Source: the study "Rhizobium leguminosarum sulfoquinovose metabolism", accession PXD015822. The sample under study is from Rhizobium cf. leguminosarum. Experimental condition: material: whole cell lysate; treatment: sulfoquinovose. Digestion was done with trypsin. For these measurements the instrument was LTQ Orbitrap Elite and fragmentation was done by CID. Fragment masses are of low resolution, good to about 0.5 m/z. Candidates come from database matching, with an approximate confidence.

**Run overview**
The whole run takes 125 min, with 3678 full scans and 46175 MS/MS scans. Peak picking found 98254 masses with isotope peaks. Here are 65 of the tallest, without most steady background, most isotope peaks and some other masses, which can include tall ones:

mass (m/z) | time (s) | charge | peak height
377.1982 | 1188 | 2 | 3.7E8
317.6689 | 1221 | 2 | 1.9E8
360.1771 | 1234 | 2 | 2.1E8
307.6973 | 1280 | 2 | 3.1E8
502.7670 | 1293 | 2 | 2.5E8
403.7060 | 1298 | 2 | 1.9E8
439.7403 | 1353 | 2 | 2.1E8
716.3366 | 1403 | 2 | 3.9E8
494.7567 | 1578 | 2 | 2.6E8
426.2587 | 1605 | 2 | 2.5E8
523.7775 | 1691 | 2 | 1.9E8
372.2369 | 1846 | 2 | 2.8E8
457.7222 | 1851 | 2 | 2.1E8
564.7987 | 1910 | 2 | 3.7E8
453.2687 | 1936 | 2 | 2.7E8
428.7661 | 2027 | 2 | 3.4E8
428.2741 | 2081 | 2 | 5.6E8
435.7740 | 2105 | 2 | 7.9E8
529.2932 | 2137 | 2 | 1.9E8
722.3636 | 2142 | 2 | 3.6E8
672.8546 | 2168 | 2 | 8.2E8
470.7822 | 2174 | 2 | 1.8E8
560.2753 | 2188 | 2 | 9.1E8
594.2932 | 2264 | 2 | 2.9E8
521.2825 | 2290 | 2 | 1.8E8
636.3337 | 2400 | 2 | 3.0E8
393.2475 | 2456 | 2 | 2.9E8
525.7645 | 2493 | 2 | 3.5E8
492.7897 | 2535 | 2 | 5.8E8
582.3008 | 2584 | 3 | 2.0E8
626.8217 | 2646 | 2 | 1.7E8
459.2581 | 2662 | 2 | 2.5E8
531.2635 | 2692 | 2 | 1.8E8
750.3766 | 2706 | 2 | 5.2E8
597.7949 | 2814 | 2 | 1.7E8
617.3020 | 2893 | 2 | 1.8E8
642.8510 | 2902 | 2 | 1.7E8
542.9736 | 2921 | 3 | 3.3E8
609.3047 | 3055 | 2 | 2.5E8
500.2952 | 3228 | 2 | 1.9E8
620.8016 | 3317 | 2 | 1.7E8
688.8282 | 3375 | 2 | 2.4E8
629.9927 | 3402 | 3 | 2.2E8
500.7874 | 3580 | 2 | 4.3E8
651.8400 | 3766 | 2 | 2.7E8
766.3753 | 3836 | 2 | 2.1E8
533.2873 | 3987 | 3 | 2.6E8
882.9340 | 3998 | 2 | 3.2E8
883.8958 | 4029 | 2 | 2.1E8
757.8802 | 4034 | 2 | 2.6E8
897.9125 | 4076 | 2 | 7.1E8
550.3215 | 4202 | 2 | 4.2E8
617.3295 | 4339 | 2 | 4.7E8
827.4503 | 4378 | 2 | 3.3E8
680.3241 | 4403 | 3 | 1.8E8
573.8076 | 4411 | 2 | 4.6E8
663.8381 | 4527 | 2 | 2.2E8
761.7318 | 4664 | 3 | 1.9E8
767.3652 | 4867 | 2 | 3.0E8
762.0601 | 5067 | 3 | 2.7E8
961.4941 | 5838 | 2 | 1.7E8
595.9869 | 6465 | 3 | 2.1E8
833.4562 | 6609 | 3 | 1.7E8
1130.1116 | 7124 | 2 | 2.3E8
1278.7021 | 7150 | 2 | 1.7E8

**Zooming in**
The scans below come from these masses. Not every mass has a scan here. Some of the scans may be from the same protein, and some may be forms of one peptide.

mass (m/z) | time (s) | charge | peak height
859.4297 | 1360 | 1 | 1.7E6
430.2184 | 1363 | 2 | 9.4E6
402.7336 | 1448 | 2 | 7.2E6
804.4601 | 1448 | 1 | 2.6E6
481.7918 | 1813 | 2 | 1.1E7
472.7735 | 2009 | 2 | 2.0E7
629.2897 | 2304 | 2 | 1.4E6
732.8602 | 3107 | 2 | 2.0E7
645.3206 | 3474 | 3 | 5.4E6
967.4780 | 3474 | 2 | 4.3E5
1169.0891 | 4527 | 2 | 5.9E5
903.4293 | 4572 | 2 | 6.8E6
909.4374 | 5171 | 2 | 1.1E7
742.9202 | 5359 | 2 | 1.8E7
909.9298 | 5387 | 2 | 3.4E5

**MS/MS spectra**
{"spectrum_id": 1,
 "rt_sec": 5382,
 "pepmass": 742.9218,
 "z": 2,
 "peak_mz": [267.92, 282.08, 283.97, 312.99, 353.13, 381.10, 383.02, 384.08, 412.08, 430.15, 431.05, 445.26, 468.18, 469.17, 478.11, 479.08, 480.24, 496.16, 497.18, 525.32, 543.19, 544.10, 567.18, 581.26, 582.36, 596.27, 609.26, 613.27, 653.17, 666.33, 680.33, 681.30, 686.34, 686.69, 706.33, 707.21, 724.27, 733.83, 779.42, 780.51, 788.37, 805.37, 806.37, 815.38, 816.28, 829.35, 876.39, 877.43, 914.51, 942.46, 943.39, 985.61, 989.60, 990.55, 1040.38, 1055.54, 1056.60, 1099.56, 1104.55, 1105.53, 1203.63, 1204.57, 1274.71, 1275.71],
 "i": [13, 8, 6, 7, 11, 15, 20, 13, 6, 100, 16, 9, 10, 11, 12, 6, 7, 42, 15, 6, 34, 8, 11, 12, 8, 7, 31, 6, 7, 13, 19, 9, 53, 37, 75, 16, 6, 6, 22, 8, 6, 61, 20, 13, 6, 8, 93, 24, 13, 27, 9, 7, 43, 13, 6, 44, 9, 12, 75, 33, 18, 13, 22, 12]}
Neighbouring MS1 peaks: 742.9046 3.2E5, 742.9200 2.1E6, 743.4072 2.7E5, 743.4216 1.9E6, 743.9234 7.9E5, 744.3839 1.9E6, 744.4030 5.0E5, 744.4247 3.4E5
Leading candidate: LPAVDIAVYIPGEK
Confidence: high
Assigned peaks: b3 282.08, a4 353.13, b4 381.10, y4-H2O 412.08, y4 430.15, y4 M+1 431.05, a5 468.18, b5-H2O 478.11, b5 496.16, b5 M+1 497.18, y5-H2O 525.32, y5 543.19, y5 M+1 544.10, a6 581.26, b6 609.26, b7 680.33, b7 M+1 681.30, y13++ 686.34, y6 706.33, y6 M+1 707.21, prec-H2O++ 733.83, b8 779.42, b8 M+1 780.51, y7-NH3 788.37, y7 805.37, y7 M+1 806.37, y8 876.39, y8 M+1 877.43, a9 914.51, b9 942.46, b9 M+1 943.39, y9 989.60, y9 M+1 990.55, b10 1055.54, b10 M+1 1056.60, y10 1104.55, y10 M+1 1105.53, y11 1203.63, y11 M+1 1204.57, y12 1274.71, y12 M+1 1275.71

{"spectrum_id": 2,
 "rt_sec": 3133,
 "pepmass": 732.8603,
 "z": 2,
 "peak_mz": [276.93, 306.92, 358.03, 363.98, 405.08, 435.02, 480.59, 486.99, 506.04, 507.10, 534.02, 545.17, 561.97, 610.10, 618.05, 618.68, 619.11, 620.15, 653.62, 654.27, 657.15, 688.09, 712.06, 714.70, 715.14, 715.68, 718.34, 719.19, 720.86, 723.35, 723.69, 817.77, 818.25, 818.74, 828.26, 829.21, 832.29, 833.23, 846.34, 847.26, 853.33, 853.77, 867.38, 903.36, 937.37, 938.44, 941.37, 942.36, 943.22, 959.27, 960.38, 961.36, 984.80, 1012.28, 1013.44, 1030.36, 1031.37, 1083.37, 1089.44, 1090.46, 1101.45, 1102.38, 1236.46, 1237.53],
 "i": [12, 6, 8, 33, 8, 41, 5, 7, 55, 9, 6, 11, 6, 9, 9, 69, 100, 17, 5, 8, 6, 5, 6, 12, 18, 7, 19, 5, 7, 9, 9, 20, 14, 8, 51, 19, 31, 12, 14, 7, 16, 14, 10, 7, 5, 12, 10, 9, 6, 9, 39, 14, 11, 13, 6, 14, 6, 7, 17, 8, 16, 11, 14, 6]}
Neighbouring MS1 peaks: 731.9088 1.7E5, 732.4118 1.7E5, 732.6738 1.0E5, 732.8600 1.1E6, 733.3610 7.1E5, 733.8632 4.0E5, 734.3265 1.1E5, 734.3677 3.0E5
Leading candidate: EVFEQNVLAAGC(cam)K
Confidence: high
Assigned peaks: y2 306.92, b3-H2O 358.03, y3 363.98, y4 435.02, y9++ 480.59, b4-H2O 486.99, y5 506.04, y5 M+1 507.10, y10++ 545.17, y11++ 618.68, y6 619.11, y6 M+1 620.15, y7 718.34, prec-H2O++ 723.69, a7 818.25, b7-H2O 828.26, y8 832.29, y8 M+1 833.23, b7 846.34, b7 M+1 847.26, b8-H2O 941.37, b8 959.27, y9 960.38, y9 M+1 961.36, b9-H2O 1012.28, b9 1030.36, b9 M+1 1031.37, b10-H2O 1083.37, y10 1089.44, y10 M+1 1090.46, b10 1101.45, b10 M+1 1102.38, y11 1236.46, y11 M+1 1237.53

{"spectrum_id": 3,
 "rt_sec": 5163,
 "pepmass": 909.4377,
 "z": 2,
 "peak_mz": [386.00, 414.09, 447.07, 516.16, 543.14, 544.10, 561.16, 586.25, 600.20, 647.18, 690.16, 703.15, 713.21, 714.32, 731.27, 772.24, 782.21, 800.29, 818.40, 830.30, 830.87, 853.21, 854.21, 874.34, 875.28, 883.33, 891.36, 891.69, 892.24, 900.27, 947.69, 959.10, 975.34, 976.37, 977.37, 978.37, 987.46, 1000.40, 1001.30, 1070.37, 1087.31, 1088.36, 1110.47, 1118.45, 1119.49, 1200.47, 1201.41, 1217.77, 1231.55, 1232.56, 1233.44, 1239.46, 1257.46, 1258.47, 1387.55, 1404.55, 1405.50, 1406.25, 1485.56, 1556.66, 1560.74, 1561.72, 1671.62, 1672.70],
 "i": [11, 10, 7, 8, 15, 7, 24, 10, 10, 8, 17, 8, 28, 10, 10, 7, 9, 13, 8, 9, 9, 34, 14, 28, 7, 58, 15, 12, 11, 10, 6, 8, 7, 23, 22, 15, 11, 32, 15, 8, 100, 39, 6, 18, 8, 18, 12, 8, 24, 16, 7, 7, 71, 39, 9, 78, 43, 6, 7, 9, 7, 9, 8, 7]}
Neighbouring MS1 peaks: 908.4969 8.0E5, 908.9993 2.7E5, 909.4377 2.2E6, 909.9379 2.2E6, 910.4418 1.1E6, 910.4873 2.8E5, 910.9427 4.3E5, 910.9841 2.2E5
Leading candidate: TGVGVFGLSFYENNADK
Confidence: high
Assigned peaks: b5 414.09, y4 447.07, b6-H2O or y5-H2O 543.14, y5 or b6 561.16, b7-H2O 600.20, y6 690.16, b8-H2O 713.21, b8-H2O M+1 714.32, b8 731.27, b9-H2O 800.29, b9 818.40, y15++ 830.30, y7 853.21, y7 M+1 854.21, prec-H2O++ 900.27, y8 1000.40, y8 M+1 1001.30, y9-NH3 1070.37, y9 1087.31, y9 M+1 1088.36, b11-H2O 1110.47, y10 1200.47, y10 M+1 1201.41, y11 1257.46, y11 M+1 1258.47, y12-NH3 1387.55, y12 1404.55, y12 M+1 1405.50, b15 1556.66, y14 1560.74, b16 1671.62, b16 M+1 1672.70

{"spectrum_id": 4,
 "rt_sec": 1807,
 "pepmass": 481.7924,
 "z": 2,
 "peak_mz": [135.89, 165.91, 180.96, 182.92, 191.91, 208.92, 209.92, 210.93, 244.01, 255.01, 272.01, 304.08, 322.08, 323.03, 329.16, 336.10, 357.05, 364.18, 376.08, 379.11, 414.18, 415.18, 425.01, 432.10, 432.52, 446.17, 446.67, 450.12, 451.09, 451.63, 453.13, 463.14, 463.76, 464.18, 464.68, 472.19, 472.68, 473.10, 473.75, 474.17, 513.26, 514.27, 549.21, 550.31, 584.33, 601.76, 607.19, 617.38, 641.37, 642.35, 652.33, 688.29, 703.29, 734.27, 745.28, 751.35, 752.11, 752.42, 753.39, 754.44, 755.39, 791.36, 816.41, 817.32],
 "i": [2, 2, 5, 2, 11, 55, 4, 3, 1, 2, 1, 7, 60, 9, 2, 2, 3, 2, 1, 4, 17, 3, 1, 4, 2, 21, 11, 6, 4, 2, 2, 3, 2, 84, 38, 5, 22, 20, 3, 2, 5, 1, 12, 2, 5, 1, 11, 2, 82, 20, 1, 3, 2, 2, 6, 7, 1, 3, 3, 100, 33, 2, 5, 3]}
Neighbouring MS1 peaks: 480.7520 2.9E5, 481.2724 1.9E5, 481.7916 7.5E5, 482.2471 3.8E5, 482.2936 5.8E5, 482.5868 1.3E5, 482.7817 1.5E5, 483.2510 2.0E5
Leading candidate: AHLGAVPGLK
Confidence: high
Assigned peaks: a2 180.96, b2 208.92, b3-H2O 304.08, b3 322.08, b4 379.11, y4 414.18, y4 M+1 415.18, b5-H2O 432.10, y9++ 446.17, b5 450.12, prec-H2O++ 472.68, y5 513.26, y5 M+1 514.27, b6 549.21, b6 M+1 550.31, y6 584.33, y7 641.37, y7 M+1 642.35, b8 703.29, y8 754.44, y8 M+1 755.39, b9 816.41

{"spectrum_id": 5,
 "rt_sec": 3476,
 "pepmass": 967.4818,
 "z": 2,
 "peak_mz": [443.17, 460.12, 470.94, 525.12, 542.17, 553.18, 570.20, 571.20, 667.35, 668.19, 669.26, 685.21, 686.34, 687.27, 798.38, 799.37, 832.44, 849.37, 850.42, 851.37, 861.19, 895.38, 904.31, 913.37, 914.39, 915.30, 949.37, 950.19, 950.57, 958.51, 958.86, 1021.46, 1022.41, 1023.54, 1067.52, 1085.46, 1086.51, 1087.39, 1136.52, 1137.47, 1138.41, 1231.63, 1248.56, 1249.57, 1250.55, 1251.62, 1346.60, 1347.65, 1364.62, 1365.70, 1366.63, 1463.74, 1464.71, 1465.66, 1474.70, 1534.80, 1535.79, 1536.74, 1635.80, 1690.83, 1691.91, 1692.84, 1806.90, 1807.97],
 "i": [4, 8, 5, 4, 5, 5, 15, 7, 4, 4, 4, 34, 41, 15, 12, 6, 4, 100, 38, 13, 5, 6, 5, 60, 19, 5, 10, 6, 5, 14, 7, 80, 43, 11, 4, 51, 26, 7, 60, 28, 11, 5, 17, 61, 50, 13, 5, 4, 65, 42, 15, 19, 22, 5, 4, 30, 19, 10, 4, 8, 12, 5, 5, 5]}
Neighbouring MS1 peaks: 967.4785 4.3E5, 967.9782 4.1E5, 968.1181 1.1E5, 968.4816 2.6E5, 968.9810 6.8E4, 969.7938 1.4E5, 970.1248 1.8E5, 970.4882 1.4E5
Leading candidate: KDGVAVDIDGDYPETLAR
Confidence: high
Assigned peaks: y4 460.12, a6 542.17, b6-NH3 553.18, b6 570.20, b7-H2O 667.35, y6-NH3 669.26, b7 685.21, y6 686.34, y6 M+1 687.27, b8 798.38, b8 M+1 799.37, y7-NH3 832.44, y7 849.37, y7 M+1 850.42, b9-H2O 895.38, b9 913.37, b9 M+1 914.39, prec-H2O++ 958.51, y9 1021.46, y9 M+1 1022.41, b11-H2O 1067.52, b11 1085.46, b11 M+1 1086.51, y10 1136.52, y10 M+1 1137.47, b12 1248.56, y11 1249.57, y11 M+1 1250.55, y12-H2O 1346.60, y12 1364.62, y12 M+1 1365.70, y13 1463.74, b14 1474.70, y14 1534.80, y14 M+1 1535.79, y16 1690.83

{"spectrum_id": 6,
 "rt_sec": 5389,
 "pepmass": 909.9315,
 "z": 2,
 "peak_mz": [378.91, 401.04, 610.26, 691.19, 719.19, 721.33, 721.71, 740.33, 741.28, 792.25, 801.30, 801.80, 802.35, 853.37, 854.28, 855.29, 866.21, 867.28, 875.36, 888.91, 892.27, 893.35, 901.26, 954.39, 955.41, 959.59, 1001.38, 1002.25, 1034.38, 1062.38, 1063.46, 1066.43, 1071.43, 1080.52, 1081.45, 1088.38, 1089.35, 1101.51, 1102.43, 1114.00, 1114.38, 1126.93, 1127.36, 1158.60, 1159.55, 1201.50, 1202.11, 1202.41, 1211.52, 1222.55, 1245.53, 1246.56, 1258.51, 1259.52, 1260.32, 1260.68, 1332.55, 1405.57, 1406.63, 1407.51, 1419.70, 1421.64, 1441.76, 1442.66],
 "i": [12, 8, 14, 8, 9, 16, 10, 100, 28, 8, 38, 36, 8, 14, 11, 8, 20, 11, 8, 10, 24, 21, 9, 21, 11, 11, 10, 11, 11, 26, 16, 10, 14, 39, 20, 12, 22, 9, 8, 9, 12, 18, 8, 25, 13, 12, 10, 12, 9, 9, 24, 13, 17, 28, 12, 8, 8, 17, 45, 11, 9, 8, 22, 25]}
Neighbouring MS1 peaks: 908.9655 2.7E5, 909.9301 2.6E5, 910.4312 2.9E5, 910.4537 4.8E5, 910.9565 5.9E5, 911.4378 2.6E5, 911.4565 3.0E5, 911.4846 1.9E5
Leading candidate: TGVGVFGLSFYENN(deam)ADK
Confidence: low
Lower-ranked matches: TGVGVFGLSFYEN(deam)NADK (low)
Too few site-determining ions to place the modification firmly.
Assigned peaks, assuming the first: y6 691.19, prec-H2O++ 901.26, y8 1001.38, y9-NH3 1071.43, y9 1088.38, y10 1201.50, y11 1258.51, y12 1405.57

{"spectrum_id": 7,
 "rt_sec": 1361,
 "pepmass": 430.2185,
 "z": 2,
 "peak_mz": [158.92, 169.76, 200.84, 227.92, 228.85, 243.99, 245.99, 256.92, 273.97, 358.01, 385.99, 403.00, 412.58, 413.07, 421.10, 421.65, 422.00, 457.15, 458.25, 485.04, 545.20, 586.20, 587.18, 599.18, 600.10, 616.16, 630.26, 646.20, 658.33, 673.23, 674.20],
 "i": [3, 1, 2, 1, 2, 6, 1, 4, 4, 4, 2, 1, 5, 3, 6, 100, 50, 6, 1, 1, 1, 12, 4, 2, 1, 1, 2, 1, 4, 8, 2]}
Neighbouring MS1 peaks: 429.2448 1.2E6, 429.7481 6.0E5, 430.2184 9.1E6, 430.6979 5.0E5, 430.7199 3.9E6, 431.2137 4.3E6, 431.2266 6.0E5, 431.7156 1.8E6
Leading candidate: WSEVNPK
Confidence: high
Assigned peaks: y2 243.99, b2 273.97, y3 358.01, prec-H2O++ 421.10, prec-NH3++ 422.00, y4 457.15, y4 M+1 458.25, y5 586.20, y5 M+1 587.18, b5-NH3 599.18, b5 616.16, y6 673.23, y6 M+1 674.20

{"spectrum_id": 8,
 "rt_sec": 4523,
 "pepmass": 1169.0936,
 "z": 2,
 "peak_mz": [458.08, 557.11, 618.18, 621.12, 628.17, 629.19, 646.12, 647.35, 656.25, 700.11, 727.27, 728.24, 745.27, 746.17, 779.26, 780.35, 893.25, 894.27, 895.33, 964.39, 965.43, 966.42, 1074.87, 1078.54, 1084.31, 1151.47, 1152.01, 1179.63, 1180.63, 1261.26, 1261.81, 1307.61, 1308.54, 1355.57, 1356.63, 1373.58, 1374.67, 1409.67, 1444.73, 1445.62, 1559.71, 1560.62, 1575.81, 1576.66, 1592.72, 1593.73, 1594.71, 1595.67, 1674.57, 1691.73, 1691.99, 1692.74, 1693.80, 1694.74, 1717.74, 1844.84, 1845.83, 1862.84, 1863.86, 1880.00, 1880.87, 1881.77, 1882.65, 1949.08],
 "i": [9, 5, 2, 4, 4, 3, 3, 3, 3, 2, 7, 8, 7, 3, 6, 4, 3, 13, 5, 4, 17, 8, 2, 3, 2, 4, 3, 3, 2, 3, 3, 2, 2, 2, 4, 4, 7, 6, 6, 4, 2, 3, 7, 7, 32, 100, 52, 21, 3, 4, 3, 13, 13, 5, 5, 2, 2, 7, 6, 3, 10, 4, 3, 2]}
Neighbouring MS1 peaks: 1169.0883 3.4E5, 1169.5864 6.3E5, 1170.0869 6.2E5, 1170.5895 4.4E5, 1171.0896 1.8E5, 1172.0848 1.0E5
Leading candidate: VASMSGIVPSTETIANGTYPVSR
Confidence: fairly high
Assigned peaks: b5-H2O or y4 458.08, a7 618.18, y5 621.12, b7-H2O 628.17, b7 646.12, b8-H2O 727.27, b8-NH3 728.24, b8 745.27, b8 M+1 746.17, y7 779.26, y8 893.25, y17-H2O++ or y17-NH3++ 894.27, y9 964.39, y12 1307.61, b14-H2O 1355.57, b14 1373.58, b15 1444.73, b15 M+1 1445.62, y15 1592.72, y16 1691.73, y18-NH3 1844.84, y18-NH3 M+1 1845.83, b19-NH3 1862.84, b19-NH3 M+1 1863.86

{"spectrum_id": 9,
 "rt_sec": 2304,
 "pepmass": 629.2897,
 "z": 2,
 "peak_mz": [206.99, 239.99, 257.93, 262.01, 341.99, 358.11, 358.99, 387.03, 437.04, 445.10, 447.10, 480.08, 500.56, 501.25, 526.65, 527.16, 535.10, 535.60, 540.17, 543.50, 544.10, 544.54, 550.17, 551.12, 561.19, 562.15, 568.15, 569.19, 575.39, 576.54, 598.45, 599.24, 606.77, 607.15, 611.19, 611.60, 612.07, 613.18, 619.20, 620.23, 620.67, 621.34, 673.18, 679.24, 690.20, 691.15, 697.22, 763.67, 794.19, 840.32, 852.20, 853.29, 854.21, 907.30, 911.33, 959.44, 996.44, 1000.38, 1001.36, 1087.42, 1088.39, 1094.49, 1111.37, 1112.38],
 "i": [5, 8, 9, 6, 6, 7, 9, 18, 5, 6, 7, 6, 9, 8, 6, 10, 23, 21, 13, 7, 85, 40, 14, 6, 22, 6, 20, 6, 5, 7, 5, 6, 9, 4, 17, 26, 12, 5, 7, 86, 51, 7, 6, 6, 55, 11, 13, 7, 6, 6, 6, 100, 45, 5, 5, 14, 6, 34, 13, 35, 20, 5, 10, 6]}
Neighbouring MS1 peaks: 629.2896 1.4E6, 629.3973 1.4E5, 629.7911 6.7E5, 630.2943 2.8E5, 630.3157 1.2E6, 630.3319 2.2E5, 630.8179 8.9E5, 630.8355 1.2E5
Against scan 3, this peptide measures about 560.30 Da lighter. The peaks in common include that scan's y4, y6, y7, y8 and y9. Moved by the same mass: that scan's b9 to 257.93 (b3 here), b15 to 996.44 (b9 here), b16 to 1111.37 (b10 here).
Leading candidate: GLSFYENNADK
Confidence: high
Assigned peaks: b3-H2O 239.99, b3 257.93, y2 262.01, b4-H2O 387.03, y4 447.10, y8++ 500.56, a5 540.17, y9++ 544.10, b5-H2O 550.17, b5-H2O M+1 551.12, y5 561.19, y5 M+1 562.15, b5 568.15, b5 M+1 569.19, prec-H2O++ 620.23, y6-NH3 673.18, b6-H2O 679.24, y6 690.20, y6 M+1 691.15, b6 697.22, b7-NH3 794.19, y7 853.29, y7 M+1 854.21, b8-H2O 907.30, b9 996.44, y8 1000.38, y8 M+1 1001.36, y9 1087.42, y9 M+1 1088.39, b10-NH3 1094.49, b10 1111.37, b10 M+1 1112.38

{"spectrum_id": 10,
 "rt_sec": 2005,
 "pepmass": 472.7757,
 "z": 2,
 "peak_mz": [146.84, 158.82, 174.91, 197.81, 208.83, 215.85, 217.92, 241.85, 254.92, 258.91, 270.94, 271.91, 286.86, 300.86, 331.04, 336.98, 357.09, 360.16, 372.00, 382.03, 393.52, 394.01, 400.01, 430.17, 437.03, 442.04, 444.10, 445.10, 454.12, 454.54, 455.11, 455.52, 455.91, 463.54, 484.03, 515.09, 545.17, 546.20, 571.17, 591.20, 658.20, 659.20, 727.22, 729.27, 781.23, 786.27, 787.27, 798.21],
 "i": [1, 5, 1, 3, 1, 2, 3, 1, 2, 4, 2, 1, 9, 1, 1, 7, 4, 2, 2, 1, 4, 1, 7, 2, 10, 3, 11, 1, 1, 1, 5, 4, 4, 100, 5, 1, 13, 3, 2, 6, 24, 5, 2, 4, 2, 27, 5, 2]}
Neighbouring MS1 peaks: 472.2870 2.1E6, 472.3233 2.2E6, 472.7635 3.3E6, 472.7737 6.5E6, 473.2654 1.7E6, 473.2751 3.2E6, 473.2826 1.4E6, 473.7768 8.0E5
Leading candidate: ASGAIDVIAK
Confidence: low
Lower-ranked matches: ASGALDVIAK (low)
The sequence fits with Ile and with Leu.
Assigned peaks, assuming the first: b2 158.82, b3-H2O 197.81, y2 217.92, a4 258.91, b4 286.86, y8++ 393.52, b5 400.01, y9++ 437.03, prec-H2O++ 463.54, b6 515.09, y5 545.17, y5 M+1 546.20, y6 658.20, y6 M+1 659.20, b8 727.22, y7 729.27, y8 786.27, y8 M+1 787.27

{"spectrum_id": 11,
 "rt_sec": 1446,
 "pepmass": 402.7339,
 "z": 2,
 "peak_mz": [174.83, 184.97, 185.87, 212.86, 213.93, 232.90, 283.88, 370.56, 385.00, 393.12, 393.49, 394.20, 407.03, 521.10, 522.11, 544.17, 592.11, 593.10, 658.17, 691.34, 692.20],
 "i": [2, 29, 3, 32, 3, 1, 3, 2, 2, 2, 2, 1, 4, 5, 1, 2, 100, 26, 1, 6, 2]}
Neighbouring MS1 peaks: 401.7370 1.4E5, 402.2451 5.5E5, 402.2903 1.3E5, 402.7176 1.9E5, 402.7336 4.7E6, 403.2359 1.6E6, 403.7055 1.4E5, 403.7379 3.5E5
Leading candidate: LVANPYK
Confidence: high
Assigned peaks: a2 184.97, b2 212.86, b3 283.88, y3 407.03, y4 521.10, y4 M+1 522.11, y5 592.11, y5 M+1 593.10, b6 658.17, y6 691.34, y6 M+1 692.20

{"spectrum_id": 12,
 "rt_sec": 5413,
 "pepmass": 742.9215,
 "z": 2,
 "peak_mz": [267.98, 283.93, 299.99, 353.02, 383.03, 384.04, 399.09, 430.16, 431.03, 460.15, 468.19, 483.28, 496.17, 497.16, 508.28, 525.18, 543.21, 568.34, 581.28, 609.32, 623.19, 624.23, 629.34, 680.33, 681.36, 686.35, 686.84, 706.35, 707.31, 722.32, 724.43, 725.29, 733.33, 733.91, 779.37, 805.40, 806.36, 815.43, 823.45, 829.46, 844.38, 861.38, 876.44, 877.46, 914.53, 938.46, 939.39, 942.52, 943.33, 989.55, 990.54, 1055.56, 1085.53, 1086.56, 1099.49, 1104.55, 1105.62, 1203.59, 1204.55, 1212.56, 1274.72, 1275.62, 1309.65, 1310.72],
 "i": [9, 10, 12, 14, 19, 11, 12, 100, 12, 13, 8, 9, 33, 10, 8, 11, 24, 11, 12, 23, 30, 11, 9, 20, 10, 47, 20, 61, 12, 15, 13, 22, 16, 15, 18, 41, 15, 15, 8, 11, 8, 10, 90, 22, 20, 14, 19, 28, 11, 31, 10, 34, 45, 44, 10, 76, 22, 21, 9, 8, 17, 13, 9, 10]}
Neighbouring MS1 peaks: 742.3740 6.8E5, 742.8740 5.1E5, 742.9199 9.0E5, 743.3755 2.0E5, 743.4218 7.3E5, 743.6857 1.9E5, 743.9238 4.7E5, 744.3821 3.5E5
Same precursor as scan 1. Shared peaks include scan 1's y6, y7, y8, y9, y10, y11, y12 and y13++.
Leading candidate: LPAVDIAVYIPGEK
Confidence: high
Assigned peaks: y4 430.16, y4 M+1 431.03, a5 468.19, b5 496.17, b5 M+1 497.16, y5 543.21, a6 581.28, b6 609.32, b7 680.33, b7 M+1 681.36, y13++ 686.35, y6 706.35, y6 M+1 707.31, prec-H2O++ 733.91, b8 779.37, y7 805.40, y7 M+1 806.36, y8 876.44, y8 M+1 877.46, a9 914.53, b9 942.52, b9 M+1 943.33, y9 989.55, y9 M+1 990.54, b10 1055.56, y10 1104.55, y10 M+1 1105.62, y11 1203.59, y11 M+1 1204.55, y12 1274.72, y12 M+1 1275.62, a13 1310.72

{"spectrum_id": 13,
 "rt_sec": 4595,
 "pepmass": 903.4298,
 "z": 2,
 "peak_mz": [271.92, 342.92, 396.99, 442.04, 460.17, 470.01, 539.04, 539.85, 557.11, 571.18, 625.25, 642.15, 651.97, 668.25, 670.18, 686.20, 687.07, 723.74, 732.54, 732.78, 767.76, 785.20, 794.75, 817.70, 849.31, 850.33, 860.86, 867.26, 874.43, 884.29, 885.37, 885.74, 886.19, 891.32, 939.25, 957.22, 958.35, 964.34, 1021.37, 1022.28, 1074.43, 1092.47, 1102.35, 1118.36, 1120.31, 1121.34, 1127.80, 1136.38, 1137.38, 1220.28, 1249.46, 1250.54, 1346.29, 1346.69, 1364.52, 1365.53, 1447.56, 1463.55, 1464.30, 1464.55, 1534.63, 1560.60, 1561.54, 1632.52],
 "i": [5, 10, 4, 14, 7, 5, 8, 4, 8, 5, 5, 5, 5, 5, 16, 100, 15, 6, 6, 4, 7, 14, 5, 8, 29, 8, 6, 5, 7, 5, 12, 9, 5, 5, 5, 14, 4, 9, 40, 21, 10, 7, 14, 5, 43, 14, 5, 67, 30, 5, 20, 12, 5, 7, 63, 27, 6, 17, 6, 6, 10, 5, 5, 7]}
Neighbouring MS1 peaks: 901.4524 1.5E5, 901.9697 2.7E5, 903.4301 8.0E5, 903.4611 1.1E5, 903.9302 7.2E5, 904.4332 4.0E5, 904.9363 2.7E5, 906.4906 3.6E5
Compared with scan 5, the neutral mass is about 128.10 Da lighter. Shared peaks include scan 5's y6, y7, y9, y10, y11, y12, y13 and y14. Moved by the same mass: scan 5's b6 to 442.04 (b5 here), b7 to 557.11 (b6 here), b8 to 670.18 (b7 here), b9 to 785.20 (b8 here), b11 to 957.22 (b10 here).
Leading candidate: DGVAVDIDGDYPETLAR
Confidence: high
Assigned peaks: b3 271.92, b4 342.92, b5 442.04, y4 460.17, b6-H2O 539.04, b6 557.11, y5-H2O 571.18, y11++ 625.25, a7 642.15, y6-H2O 668.25, b7 670.18, y6 686.20, y6 M+1 687.07, y14++ 767.76, b8 785.20, y7 849.31, y7 M+1 850.33, b10-H2O 939.25, b10 957.22, b10 M+1 958.35, y8 964.34, y9 1021.37, y9 M+1 1022.28, b11-H2O 1102.35, y10-H2O 1118.36, b11 1120.31, b11 M+1 1121.34, y10 1136.38, y10 M+1 1137.38, y11 1249.46, y11 M+1 1250.54, b13 1346.29, y12 1364.52, y12 M+1 1365.53, b14 1447.56, y13 1463.55, y14 1534.63, b15 1560.60, b15 M+1 1561.54

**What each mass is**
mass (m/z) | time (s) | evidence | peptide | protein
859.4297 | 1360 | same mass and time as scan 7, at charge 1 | WSEVNPK | Phosphonate ABC transporter substrate-binding protein (A0A7Y2RC40)
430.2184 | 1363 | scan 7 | WSEVNPK | Phosphonate ABC transporter substrate-binding protein (A0A7Y2RC40)
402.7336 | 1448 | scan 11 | LVANPYK | Phosphonate ABC transporter substrate-binding protein (A0A7Y2RC40)
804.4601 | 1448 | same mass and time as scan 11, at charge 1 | LVANPYK | Phosphonate ABC transporter substrate-binding protein (A0A7Y2RC40)
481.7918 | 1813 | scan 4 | AHLGAVPGLK | Phosphonate ABC transporter substrate-binding protein (A0A7Y2RC40)
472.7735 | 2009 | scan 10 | ASGAIDVIAK (I or L uncertain) | Phosphonate ABC transporter substrate-binding protein (A0A7Y2RC40)
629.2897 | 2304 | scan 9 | GLSFYENNADK | Phosphonate ABC transporter substrate-binding protein (A0A7Y2RC40)
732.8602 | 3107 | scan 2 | EVFEQNVLAAGC(cam)K | Phosphonate ABC transporter substrate-binding protein (A0A7Y2RC40)
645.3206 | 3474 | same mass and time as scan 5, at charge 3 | KDGVAVDIDGDYPETLAR | Phosphonate ABC transporter substrate-binding protein (A0A7Y2RC40)
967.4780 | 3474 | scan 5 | KDGVAVDIDGDYPETLAR | Phosphonate ABC transporter substrate-binding protein (A0A7Y2RC40)
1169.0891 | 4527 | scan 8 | VASMSGIVPSTETIANGTYPVSR | Phosphonate ABC transporter substrate-binding protein (A0A7Y2RC40)
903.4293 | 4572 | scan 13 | DGVAVDIDGDYPETLAR | Phosphonate ABC transporter substrate-binding protein (A0A7Y2RC40)
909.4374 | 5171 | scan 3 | TGVGVFGLSFYENNADK | Phosphonate ABC transporter substrate-binding protein (A0A7Y2RC40)
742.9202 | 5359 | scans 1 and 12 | LPAVDIAVYIPGEK | Phosphonate ABC transporter substrate-binding protein (A0A7Y2RC40)
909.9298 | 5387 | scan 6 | TGVGVFGLSFYENN(deam)ADK (site uncertain) | Phosphonate ABC transporter substrate-binding protein (A0A7Y2RC40)

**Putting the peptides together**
- Scans 1, 2, 3, 4, 5, 6, 7, 8, 9, 10, 11, 12 and 13: 11 peptides of Phosphonate ABC transporter substrate-binding protein (HLI17_33570, A0A7Y2RC40, Rhizobium laguerreae). These scans cover residues 146-152, 154-174, 179-201, 218-235, 241-257, 260-282 and 291-300 of its 344 residues.